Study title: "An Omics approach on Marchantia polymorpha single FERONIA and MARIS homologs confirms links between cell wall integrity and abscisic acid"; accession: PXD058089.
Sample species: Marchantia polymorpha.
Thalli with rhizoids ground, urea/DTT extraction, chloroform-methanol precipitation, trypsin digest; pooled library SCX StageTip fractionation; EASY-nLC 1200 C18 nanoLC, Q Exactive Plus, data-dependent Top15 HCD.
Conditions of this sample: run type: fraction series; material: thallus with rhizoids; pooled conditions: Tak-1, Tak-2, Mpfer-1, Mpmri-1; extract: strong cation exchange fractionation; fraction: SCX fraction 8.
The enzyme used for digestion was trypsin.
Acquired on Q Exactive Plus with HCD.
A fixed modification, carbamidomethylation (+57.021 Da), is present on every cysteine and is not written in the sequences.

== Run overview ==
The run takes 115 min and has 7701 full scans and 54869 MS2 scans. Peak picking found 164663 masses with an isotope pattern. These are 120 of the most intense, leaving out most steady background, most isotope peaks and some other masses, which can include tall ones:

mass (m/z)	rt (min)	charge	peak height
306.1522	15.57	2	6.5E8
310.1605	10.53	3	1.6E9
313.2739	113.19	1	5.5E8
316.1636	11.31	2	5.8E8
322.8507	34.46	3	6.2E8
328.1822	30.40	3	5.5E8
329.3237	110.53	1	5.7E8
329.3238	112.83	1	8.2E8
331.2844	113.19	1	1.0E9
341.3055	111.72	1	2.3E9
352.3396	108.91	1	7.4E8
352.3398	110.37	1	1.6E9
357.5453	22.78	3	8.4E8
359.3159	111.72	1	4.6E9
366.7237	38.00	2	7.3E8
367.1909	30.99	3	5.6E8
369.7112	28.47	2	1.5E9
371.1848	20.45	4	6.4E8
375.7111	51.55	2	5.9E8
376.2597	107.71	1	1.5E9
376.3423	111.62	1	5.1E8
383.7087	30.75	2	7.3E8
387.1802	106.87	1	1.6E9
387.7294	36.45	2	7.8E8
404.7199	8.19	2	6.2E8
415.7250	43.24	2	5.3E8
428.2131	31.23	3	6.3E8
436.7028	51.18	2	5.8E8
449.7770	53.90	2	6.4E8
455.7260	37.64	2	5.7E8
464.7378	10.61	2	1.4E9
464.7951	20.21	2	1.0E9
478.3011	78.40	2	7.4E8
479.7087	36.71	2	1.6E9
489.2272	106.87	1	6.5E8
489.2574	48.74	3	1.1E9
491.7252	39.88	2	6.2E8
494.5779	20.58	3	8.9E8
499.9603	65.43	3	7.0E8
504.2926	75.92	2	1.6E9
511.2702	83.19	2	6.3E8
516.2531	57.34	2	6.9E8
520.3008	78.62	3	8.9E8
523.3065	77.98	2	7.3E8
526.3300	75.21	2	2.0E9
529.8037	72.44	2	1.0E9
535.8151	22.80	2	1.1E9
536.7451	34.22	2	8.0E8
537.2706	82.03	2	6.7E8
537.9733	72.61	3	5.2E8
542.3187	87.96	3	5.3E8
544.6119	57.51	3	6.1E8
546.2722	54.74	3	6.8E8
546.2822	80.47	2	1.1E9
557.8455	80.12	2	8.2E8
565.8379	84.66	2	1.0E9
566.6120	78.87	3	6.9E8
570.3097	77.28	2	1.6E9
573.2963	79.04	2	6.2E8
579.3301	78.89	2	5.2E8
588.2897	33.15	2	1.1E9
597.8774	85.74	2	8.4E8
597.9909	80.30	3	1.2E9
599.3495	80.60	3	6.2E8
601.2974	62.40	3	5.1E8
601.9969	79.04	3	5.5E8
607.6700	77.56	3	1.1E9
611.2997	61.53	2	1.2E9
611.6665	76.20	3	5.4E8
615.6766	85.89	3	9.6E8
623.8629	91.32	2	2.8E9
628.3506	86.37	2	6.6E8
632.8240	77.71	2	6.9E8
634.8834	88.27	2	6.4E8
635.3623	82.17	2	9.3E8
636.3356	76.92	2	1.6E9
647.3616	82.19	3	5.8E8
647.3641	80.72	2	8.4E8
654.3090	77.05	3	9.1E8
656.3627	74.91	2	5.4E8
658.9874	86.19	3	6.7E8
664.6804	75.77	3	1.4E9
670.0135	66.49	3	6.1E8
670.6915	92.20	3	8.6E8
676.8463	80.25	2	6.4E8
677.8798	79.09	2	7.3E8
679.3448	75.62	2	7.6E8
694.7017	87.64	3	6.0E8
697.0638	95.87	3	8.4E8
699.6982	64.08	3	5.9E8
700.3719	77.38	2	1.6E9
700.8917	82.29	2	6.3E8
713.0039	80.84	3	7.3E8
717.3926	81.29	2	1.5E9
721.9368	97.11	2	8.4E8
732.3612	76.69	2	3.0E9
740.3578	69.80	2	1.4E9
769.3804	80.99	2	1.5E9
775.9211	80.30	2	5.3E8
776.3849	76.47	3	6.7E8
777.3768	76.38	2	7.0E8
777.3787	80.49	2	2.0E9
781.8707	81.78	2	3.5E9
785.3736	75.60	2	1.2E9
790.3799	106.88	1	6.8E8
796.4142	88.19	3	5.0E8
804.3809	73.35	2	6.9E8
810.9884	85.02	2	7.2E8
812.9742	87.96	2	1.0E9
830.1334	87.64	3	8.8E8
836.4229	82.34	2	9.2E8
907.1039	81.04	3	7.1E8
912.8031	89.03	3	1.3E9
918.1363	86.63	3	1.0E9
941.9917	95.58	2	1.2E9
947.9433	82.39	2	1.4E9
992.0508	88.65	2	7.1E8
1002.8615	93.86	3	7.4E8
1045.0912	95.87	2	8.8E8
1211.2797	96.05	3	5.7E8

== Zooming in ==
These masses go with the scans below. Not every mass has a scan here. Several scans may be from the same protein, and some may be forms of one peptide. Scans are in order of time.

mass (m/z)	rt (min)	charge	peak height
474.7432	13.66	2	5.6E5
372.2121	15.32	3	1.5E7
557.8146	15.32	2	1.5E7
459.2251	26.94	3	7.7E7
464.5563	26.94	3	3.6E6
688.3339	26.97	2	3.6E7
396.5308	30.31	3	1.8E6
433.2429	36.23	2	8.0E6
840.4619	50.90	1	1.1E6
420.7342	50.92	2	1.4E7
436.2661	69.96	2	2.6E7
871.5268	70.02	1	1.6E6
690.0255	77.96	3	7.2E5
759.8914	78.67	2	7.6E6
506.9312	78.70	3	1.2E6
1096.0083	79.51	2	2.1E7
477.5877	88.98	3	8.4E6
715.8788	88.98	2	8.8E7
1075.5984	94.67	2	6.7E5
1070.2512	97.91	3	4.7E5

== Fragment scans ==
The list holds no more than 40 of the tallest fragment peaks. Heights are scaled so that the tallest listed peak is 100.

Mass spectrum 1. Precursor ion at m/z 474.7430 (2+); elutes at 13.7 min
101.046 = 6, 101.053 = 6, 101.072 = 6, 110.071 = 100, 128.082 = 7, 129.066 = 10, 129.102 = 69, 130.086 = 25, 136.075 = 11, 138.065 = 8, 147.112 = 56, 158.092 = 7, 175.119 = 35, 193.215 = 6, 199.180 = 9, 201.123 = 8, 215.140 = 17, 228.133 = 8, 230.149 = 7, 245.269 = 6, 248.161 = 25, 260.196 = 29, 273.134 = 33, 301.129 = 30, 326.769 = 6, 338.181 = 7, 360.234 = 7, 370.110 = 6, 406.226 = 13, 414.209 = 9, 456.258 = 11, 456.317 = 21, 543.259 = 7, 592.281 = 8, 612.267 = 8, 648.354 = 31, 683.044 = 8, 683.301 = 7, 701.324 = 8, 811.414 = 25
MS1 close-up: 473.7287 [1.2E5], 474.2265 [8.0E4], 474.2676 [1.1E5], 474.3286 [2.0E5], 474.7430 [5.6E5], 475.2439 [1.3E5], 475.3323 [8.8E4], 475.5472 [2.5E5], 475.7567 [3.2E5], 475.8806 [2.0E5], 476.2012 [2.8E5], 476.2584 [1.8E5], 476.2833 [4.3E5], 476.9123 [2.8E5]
Best match: HYLESATK, confident
Peak identities:
147.112: y1+ +K
248.161: y2+ +T
406.226: y4+ +SA
648.354: y6+ +LE
811.414: y7+ +Y
301.129: b2+ +HY
414.209: b3+ +L
543.259: b4+ +E
701.324: b6+ +SA
129.102: y1-H2O+
130.086: y1-NH3+
230.149: y2-H2O+
612.267: b5-H2O+
273.134: a2+
110.071: immonium H
136.075: immonium Y

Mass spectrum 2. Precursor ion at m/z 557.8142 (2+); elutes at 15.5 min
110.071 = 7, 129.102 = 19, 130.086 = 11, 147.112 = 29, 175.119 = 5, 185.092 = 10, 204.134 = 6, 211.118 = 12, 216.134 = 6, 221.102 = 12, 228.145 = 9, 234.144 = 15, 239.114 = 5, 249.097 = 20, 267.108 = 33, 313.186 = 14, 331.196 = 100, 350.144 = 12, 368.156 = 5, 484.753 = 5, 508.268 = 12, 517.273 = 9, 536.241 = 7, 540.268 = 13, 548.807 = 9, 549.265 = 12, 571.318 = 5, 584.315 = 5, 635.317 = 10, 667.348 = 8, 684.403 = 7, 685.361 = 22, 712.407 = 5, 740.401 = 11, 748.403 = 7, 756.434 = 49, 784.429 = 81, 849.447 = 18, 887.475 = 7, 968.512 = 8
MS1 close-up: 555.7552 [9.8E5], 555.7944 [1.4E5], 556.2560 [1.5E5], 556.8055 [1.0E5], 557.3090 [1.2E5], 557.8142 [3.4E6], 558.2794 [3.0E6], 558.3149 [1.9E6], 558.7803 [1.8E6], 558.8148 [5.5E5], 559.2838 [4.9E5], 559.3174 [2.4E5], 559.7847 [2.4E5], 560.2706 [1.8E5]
Best match: ARPTSATVPSK, confident
Peak identities:
147.112: y1+ +K
234.144: y2+ +S
331.196: y3+ +P
887.475: y9+
228.145: b2+ +AR
584.315: b6+
685.361: b7+ +T
784.429: b8+ +V
968.512: b10+ +PS
129.102: y1-H2O+
130.086: y1-NH3+
216.134: y2-H2O+
313.186: y3-H2O+
211.118: b2-NH3+
667.348: b7-H2O+
756.434: a8+
548.807: precursor-H2O++
185.092: PS internal
Another precursor seems to contribute: EHTLVNM[Oxidation]AGK/2 at m/z 558.28, with y2+ 204.134, b2+ 267.108, b3+ 368.156, y6+ 635.317, y7+ 748.403, y8+ 849.447

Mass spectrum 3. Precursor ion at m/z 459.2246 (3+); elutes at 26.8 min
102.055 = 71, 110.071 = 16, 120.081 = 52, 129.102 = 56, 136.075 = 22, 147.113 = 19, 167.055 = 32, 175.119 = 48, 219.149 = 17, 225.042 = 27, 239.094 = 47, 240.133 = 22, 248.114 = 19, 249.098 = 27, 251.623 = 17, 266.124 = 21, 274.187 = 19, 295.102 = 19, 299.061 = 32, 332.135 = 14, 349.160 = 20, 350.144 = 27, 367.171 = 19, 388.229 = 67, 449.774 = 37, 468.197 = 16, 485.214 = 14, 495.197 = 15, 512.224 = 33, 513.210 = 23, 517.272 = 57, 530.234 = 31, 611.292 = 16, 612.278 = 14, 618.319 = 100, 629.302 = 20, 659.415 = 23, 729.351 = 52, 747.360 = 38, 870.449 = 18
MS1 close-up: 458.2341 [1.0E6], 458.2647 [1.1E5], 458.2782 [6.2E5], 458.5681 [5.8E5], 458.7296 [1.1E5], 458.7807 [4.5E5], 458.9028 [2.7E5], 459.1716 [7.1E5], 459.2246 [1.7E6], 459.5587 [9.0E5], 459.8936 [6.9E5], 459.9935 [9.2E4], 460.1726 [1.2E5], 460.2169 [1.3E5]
Best match: QHTYVETENVR, confident
Peak identities:
175.119: y1+ +R
274.187: y2+ +V
388.229: y3+ +N
517.272: y4+ +E
618.319: y5+ +T
747.360: y6+ +E
266.124: b2+ +QH
367.171: b3+ +T
530.234: b4+ +Y
629.302: b5+ +V
729.351: y6-H2O+
248.114: b2-H2O+
249.098: b2-NH3+
349.160: b3-H2O+
350.144: b3-NH3+
512.224: b4-H2O+
513.210: b4-NH3+
611.292: b5-H2O+
612.278: b5-NH3+
102.055: immonium E
110.071: immonium H
136.075: immonium Y

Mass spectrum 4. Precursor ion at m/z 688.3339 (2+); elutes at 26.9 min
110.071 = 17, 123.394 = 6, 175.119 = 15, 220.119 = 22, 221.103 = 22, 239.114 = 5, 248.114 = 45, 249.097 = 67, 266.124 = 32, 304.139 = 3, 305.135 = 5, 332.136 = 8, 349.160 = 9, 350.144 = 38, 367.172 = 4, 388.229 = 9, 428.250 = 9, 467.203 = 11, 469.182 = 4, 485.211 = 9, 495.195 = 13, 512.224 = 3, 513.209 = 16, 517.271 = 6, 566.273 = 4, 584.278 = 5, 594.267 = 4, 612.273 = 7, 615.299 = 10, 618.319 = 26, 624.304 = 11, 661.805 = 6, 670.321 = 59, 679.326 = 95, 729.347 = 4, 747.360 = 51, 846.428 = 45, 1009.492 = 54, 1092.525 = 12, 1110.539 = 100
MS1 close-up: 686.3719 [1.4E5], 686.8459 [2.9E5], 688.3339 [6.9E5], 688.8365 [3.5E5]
Same neutral mass as scan 3, at another charge and at about the same time. Recurring here: scan 3's b2+, b3+, y1+, y3+, y4+, y5+ and y6+.
Best match: QHTYVETENVR, confident
Peak identities:
175.119: y1+ +R
388.229: y3+ +NV
517.271: y4+ +E
618.319: y5+ +T
747.360: y6+ +E
846.428: y7+ +V
1009.492: y8+ +Y
1110.539: y9+ +T
624.304: y10++ +H
266.124: b2+ +QH
367.172: b3+ +T
729.347: y6-H2O+
1092.525: y9-H2O+
615.299: y10-H2O++
248.114: b2-H2O+
249.097: b2-NH3+
349.160: b3-H2O+
350.144: b3-NH3+
512.224: b4-H2O+
513.209: b4-NH3+
612.273: b5-NH3+
679.326: precursor-H2O++
221.103: HT-H2O internal
239.114: HT internal
110.071: immonium H

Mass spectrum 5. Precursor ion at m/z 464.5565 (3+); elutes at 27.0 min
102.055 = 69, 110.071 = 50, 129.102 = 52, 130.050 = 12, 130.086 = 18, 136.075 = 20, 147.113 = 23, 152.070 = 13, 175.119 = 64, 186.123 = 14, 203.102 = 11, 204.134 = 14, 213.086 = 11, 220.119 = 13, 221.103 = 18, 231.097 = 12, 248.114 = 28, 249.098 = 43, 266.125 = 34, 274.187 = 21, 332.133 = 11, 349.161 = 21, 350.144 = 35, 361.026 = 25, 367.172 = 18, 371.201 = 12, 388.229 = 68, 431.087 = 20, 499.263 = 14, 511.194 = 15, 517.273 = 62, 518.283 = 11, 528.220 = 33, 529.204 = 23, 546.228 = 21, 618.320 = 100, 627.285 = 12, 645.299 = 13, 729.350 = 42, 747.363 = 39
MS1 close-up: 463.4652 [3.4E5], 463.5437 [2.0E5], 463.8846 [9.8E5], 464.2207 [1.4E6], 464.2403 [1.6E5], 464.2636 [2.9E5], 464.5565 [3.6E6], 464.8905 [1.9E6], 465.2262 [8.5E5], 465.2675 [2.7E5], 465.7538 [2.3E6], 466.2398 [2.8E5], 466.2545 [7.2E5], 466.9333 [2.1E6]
Best match: no reliable match

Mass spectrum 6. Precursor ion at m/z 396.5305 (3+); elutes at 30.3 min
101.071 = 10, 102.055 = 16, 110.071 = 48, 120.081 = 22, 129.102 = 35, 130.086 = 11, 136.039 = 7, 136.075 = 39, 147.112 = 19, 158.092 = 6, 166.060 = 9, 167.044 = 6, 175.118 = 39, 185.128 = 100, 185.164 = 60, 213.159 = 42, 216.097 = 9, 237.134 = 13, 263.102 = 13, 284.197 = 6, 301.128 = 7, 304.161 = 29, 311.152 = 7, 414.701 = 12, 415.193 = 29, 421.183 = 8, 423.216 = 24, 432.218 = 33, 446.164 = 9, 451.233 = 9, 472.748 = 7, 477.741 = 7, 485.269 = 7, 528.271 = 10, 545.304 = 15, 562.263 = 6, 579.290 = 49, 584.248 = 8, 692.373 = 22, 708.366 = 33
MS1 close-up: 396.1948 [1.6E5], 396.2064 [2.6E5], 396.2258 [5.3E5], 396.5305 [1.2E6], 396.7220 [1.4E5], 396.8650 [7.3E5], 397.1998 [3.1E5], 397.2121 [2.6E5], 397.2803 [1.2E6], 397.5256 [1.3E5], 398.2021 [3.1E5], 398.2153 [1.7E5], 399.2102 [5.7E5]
Best match: NEVHYLQER, confident
Peak identities:
175.118: y1+ +R
304.161: y2+ +E
432.218: y3+ +Q
545.304: y4+ +L
708.366: y5+ +Y
423.216: y6++ +H
472.748: y7++ +V
158.092: y1-NH3+
415.193: y3-NH3+
528.271: y4-NH3+
414.701: y6-NH3++
216.097: a2+
101.071: immonium Q
102.055: immonium E
110.071: immonium H
136.075: immonium Y

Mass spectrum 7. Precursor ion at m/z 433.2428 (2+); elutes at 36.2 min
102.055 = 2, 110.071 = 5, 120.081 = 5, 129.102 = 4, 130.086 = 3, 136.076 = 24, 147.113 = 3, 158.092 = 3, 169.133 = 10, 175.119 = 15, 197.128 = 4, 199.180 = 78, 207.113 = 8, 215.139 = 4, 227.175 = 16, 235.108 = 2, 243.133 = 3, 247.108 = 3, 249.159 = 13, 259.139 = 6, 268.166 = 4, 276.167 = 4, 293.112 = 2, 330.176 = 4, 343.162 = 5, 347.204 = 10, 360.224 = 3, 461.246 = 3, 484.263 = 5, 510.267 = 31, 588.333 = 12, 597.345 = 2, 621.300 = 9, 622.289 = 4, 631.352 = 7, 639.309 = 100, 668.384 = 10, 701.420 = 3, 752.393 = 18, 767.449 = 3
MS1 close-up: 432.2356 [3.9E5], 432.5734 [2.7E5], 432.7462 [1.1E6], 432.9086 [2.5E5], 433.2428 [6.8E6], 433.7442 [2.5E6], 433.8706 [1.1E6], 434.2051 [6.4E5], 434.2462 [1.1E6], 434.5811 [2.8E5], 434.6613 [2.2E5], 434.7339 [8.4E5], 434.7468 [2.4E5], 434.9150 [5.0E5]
Best match: LIEYATR, confident
Peak identities:
175.119: y1+ +R
276.167: y2+ +T
347.204: y3+ +A
510.267: y4+ +Y
639.309: y5+ +E
752.393: y6+ +I
227.175: b2+ +LI
158.092: y1-NH3+
259.139: y2-NH3+
330.176: y3-NH3+
621.300: y5-H2O+
622.289: y5-NH3+
199.180: a2+
207.113: YA-CO internal
215.139: IE-CO internal
235.108: YA internal
243.133: IE internal
293.112: EY internal
102.055: immonium E
136.076: immonium Y

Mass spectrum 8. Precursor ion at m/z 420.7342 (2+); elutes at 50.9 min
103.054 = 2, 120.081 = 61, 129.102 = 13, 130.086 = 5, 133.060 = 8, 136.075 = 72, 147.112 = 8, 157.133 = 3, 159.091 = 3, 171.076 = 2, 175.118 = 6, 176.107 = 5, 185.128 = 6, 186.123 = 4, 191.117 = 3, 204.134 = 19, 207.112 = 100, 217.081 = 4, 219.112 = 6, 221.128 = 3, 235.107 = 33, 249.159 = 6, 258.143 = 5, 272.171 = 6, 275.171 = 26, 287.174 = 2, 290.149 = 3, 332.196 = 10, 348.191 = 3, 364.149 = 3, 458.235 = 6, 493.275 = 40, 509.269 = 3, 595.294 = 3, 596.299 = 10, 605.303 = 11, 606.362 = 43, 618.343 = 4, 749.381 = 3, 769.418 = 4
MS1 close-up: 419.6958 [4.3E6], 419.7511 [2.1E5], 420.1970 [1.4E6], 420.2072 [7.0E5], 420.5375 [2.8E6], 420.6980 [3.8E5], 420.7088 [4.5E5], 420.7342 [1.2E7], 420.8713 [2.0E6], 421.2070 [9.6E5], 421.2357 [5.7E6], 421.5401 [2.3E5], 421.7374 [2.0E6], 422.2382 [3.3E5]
Best match: AYIAFAGK, confident
Peak identities:
147.112: y1+ +K
204.134: y2+ +G
275.171: y3+ +A
493.275: y5+ +AF
606.362: y6+ +I
769.418: y7+ +Y
235.107: b2+ +AY
348.191: b3+ +I
129.102: y1-H2O+
130.086: y1-NH3+
186.123: y2-H2O+
258.143: y3-NH3+
207.112: a2+
157.133: IA-CO internal
185.128: IA internal
191.117: AF-CO internal
219.112: AF internal
290.149: AFA internal
332.196: IAF internal
120.081: immonium F
136.075: immonium Y

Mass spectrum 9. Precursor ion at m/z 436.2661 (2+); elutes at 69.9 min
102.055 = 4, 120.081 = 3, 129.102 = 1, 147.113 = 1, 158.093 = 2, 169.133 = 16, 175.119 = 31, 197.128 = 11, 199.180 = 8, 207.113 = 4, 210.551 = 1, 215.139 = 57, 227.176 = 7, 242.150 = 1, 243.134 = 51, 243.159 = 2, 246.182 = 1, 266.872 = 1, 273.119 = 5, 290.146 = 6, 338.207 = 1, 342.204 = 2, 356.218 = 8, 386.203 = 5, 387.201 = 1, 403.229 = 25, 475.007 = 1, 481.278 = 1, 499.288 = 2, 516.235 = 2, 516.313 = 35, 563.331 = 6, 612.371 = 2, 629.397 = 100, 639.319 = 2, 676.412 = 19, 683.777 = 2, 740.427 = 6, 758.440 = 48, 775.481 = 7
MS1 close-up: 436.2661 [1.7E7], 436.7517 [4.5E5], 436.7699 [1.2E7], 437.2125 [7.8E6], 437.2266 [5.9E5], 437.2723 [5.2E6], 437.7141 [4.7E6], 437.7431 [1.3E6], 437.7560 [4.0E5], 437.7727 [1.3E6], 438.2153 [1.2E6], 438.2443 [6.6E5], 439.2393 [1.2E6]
Best match: IELLIDR, confident
Peak identities:
175.119: y1+ +R
290.146: y2+ +D
403.229: y3+ +I
516.313: y4+ +L
629.397: y5+ +L
758.440: y6+ +E
243.134: b2+ +IE
356.218: b3+ +L
158.093: y1-NH3+
273.119: y2-NH3+
386.203: y3-NH3+
499.288: y4-NH3+
612.371: y5-NH3+
740.427: y6-H2O+
338.207: b3-H2O+
215.139: a2+
199.180: LL-CO internal
227.176: LL internal
342.204: LID internal
102.055: immonium E

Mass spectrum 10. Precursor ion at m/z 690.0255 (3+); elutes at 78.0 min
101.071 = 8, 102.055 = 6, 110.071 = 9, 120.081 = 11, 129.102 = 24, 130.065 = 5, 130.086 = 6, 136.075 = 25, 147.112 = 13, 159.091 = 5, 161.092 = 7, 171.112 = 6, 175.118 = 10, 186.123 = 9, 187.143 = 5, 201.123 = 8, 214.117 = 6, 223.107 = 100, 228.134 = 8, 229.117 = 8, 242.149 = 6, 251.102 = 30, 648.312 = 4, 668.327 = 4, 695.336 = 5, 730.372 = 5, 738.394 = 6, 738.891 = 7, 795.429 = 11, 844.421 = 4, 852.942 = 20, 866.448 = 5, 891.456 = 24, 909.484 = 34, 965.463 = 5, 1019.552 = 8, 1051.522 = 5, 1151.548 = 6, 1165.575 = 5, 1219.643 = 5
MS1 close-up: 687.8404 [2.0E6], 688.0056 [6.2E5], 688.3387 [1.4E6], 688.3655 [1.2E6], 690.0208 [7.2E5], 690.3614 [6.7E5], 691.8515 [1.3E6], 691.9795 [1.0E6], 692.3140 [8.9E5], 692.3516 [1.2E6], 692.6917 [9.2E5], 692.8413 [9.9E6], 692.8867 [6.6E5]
Best match: SYLDLQESIKPVYAANEK, fairly confident
Peak identities:
147.112: y1+ +K
695.336: y6+
891.456: y8+ +PV
1019.552: y9+ +K
738.891: y13++
795.429: y14++ +L
852.942: y15++ +D
909.484: y16++ +L
251.102: b2+ +SY
129.102: y1-H2O+
130.086: y1-NH3+
730.372: y13-NH3++
223.107: a2+
201.123: SI internal
229.117: LD internal
242.149: LQ internal
101.071: immonium Q
102.055: immonium E
136.075: immonium Y

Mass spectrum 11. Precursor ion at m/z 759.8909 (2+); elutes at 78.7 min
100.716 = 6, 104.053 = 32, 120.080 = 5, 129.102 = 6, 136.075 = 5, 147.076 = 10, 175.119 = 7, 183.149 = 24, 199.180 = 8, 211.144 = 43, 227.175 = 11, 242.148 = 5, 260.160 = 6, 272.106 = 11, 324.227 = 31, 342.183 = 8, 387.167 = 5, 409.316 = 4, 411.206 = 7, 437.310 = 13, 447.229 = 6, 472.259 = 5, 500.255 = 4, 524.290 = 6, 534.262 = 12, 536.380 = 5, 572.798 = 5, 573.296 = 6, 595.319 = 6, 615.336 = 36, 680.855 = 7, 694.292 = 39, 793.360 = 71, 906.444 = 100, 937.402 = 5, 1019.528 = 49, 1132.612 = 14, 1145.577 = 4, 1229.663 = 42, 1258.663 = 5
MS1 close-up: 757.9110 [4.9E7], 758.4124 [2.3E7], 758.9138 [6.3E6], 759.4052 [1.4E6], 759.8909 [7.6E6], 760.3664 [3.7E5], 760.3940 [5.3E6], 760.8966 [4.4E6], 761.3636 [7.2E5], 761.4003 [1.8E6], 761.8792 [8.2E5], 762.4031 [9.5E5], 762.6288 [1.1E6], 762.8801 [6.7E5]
Best match: ASMPLIIVCSSGGAR, confident
Peak identities:
175.119: y1+ +R
447.229: y5+
534.262: y6+ +S
694.292: y7+ +C
793.360: y8+ +V
906.444: y9+ +I
1019.528: y10+ +I
1132.612: y11+ +L
1229.663: y12+ +P
615.336: y12++
680.855: y13++ +M
387.167: b4+
500.255: b5+ +L
272.106: b3-H2O+
472.259: a5+
183.149: PL-CO internal
199.180: LI-CO internal
211.144: PL internal
227.175: LI internal
324.227: PLI internal
342.183: MPL internal
437.310: PLII internal
536.380: PLIIV internal
104.053: immonium M

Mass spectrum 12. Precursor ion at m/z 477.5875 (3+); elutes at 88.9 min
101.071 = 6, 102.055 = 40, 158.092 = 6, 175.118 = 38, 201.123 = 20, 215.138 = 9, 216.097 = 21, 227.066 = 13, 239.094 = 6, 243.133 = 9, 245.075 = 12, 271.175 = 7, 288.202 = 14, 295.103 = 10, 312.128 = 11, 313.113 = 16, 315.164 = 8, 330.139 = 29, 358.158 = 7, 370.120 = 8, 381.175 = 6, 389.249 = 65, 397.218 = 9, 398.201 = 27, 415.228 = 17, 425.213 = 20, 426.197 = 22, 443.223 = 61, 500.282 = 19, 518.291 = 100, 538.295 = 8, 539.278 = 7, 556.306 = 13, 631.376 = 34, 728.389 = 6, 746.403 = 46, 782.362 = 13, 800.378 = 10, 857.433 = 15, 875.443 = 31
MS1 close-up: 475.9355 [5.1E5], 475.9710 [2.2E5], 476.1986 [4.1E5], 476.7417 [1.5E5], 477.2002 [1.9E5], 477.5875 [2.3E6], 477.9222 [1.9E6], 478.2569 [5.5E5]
Best match: QSNILEDLETLR, confident
Peak identities:
175.118: y1+ +R
288.202: y2+ +L
389.249: y3+ +T
518.291: y4+ +E
631.376: y5+ +L
746.403: y6+ +D
875.443: y7+ +E
216.097: b2+ +QS
330.139: b3+ +N
443.223: b4+ +I
556.306: b5+ +L
800.378: b7+ +ED
158.092: y1-NH3+
271.175: y2-NH3+
500.282: y4-H2O+
728.389: y6-H2O+
857.433: y7-H2O+
312.128: b3-H2O+
313.113: b3-NH3+
425.213: b4-H2O+
426.197: b4-NH3+
538.295: b5-H2O+
539.278: b5-NH3+
782.362: b7-H2O+
101.071: a1+
415.228: a4+
215.138: TL internal
227.066: ED-H2O internal
243.133: LE internal
245.075: ED internal
315.164: SNI internal
358.158: LED internal
102.055: immonium E

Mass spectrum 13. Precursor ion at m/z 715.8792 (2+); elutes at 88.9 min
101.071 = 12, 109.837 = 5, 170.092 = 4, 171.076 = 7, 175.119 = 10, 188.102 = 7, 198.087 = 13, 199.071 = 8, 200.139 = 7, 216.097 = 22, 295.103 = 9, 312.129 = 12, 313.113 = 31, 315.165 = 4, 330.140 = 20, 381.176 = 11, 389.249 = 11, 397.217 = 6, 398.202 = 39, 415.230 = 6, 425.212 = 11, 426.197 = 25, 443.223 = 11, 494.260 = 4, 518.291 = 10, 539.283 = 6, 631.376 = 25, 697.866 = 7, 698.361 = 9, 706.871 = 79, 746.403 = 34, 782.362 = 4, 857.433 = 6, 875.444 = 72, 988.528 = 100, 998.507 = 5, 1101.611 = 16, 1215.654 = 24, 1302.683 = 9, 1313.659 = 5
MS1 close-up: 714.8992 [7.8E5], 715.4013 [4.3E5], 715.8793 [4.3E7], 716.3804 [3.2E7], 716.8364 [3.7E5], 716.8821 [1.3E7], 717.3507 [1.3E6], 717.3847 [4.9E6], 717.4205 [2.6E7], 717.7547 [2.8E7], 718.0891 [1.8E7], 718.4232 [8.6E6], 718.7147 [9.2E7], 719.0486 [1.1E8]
The same neutral mass as scan 12, at another charge and at about the same time. The peaks in common include scan 12's b3+, b4+, y1+, y3+, y4+, y5+, y6+ and y7+.
Best match: QSNILEDLETLR, confident
Peak identities:
175.119: y1+ +R
389.249: y3+ +TL
518.291: y4+ +E
631.376: y5+ +L
746.403: y6+ +D
875.444: y7+ +E
988.528: y8+ +L
1101.611: y9+ +I
1215.654: y10+ +N
1302.683: y11+ +S
216.097: b2+ +QS
330.140: b3+ +N
443.223: b4+ +I
857.433: y7-H2O+
198.087: b2-H2O+
199.071: b2-NH3+
312.129: b3-H2O+
313.113: b3-NH3+
425.212: b4-H2O+
426.197: b4-NH3+
539.283: b5-NH3+
782.362: b7-H2O+
101.071: a1+
188.102: a2+
415.230: a4+
706.871: precursor-H2O++
315.165: SNI internal

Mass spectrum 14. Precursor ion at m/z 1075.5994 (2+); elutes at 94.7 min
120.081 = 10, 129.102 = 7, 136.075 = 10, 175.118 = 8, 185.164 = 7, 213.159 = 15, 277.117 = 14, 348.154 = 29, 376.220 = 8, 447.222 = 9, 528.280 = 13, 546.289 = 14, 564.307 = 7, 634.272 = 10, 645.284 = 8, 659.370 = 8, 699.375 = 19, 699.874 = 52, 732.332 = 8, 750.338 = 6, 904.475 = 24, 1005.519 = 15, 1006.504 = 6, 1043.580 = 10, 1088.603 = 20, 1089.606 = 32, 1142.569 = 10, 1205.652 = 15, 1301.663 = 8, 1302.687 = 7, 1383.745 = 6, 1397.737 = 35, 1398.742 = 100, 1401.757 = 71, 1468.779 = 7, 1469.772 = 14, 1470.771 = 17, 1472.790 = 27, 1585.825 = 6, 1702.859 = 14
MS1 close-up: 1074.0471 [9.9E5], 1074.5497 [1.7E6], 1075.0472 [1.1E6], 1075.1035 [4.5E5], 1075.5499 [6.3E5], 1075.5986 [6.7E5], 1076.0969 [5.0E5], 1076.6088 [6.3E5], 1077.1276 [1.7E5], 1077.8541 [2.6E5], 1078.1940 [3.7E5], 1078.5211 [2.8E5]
Best match: IVYSTIAPVSITPADFVDIK at M+1, fairly confident
Peak identities:
904.475: y8+
1005.519: y9+ +T
1401.757: y13+
1472.790: y14+ +A
213.159: b2+ +IV
376.220: b3+ +Y
564.307: b5+ +ST
129.102: y1-H2O+
1383.745: y13-H2O+
546.289: b5-H2O+
659.370: b6-H2O+
185.164: a2+
645.284: PADFVD internal
120.081: immonium F
136.075: immonium Y

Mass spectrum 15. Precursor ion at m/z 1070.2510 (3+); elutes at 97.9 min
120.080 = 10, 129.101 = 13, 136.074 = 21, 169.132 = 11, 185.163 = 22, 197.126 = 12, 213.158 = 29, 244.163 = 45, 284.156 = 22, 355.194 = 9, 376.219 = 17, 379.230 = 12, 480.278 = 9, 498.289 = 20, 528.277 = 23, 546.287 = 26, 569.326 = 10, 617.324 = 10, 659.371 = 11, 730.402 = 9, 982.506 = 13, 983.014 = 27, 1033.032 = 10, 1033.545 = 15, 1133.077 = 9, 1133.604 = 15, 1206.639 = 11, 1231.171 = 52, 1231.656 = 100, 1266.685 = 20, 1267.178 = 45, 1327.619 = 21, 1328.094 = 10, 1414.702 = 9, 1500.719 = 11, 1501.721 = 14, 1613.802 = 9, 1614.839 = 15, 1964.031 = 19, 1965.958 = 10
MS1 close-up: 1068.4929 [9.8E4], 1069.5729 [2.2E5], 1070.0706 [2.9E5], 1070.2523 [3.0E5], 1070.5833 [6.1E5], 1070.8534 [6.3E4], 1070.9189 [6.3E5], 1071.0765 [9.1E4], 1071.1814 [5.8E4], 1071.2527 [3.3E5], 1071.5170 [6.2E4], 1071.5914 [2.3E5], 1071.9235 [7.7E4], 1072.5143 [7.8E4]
Best match: IVYSTIAPVSITPADFVDIKEFATSVSIPK, tentative
Peak identities:
244.163: y2+ +PK
1206.639: y11+
1964.031: y18+
982.506: y18++
1033.032: y19++ +T
1133.077: y21++ +SI
1231.171: y23++ +PV
1266.685: y24++ +A
213.158: b2+ +IV
376.219: b3+ +Y
129.101: y1-H2O+
546.287: b5-H2O+
659.371: b6-H2O+
730.402: b7-H2O+
185.163: a2+
284.156: PVS internal
355.194: APVS internal
498.289: PVSIT internal
120.080: immonium F
136.074: immonium Y
983.014: y18++ 13C
1267.178: y24++ 13C

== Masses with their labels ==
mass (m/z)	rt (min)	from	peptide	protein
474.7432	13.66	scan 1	HYLESATK	Uncharacterized protein (A0A176VTR3)
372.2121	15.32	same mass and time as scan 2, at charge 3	ARPTSATVPSK	Coatomer subunit delta (A0A176VDM9)
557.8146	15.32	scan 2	ARPTSATVPSK	Coatomer subunit delta (A0A176VDM9)
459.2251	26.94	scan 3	QHTYVETENVR	Coatomer subunit delta (A0A176VDM9)
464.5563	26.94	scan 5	no label	-
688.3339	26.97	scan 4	QHTYVETENVR	Coatomer subunit delta (A0A176VDM9)
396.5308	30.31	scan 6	NEVHYLQER	Uncharacterized protein (A0A176VTR3)
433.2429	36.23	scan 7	LIEYATR	accD
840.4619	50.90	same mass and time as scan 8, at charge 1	AYIAFAGK	accD
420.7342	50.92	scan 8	AYIAFAGK	accD
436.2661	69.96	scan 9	IELLIDR	accD
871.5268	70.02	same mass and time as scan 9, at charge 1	IELLIDR	accD
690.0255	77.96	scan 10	SYLDLQESIKPVYAANEK	Uncharacterized protein (A0A176VTR3)
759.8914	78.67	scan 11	ASMPLIIVCSSGGAR	accD
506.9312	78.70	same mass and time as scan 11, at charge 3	ASMPLIIVCSSGGAR	accD
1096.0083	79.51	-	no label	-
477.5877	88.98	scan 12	QSNILEDLETLR	Coatomer subunit delta (A0A176VDM9)
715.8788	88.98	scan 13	QSNILEDLETLR	Coatomer subunit delta (A0A176VDM9)
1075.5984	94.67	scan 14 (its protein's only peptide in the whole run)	IVYSTIAPVSITPADFVDIK at M+1	glycerophosphodiester phosphodiesterase (A0A176WEJ8) (rests on one peptide)
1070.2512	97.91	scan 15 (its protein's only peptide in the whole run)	IVYSTIAPVSITPADFVDIKEFATSVSIPK (uncertain)	glycerophosphodiester phosphodiesterase (A0A176WEJ8), if the peptide is right (rests on one peptide)

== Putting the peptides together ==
- Scans 1, 6 and 10: 3 peptides of Uncharacterized protein (AXG93_2752s1900, A0A176VTR3). These scans cover residues 165-182, 438-445 and 478-486 of its 735 residues.
- Scans 2, 3, 4, 12 and 13: 3 peptides of Coatomer subunit delta (AXG93_3810s1120, A0A176VDM9). These scans cover residues 171-181, 199-210 and 357-367 of its 665 residues.
- Scans 7, 8, 9 and 11: 4 peptides of Acetyl-coenzyme A carboxylase carboxyl transferase subunit beta, chloroplastic (accD, P12217). These scans cover residues 85-91, 169-190 and 248-255 of its 316 residues.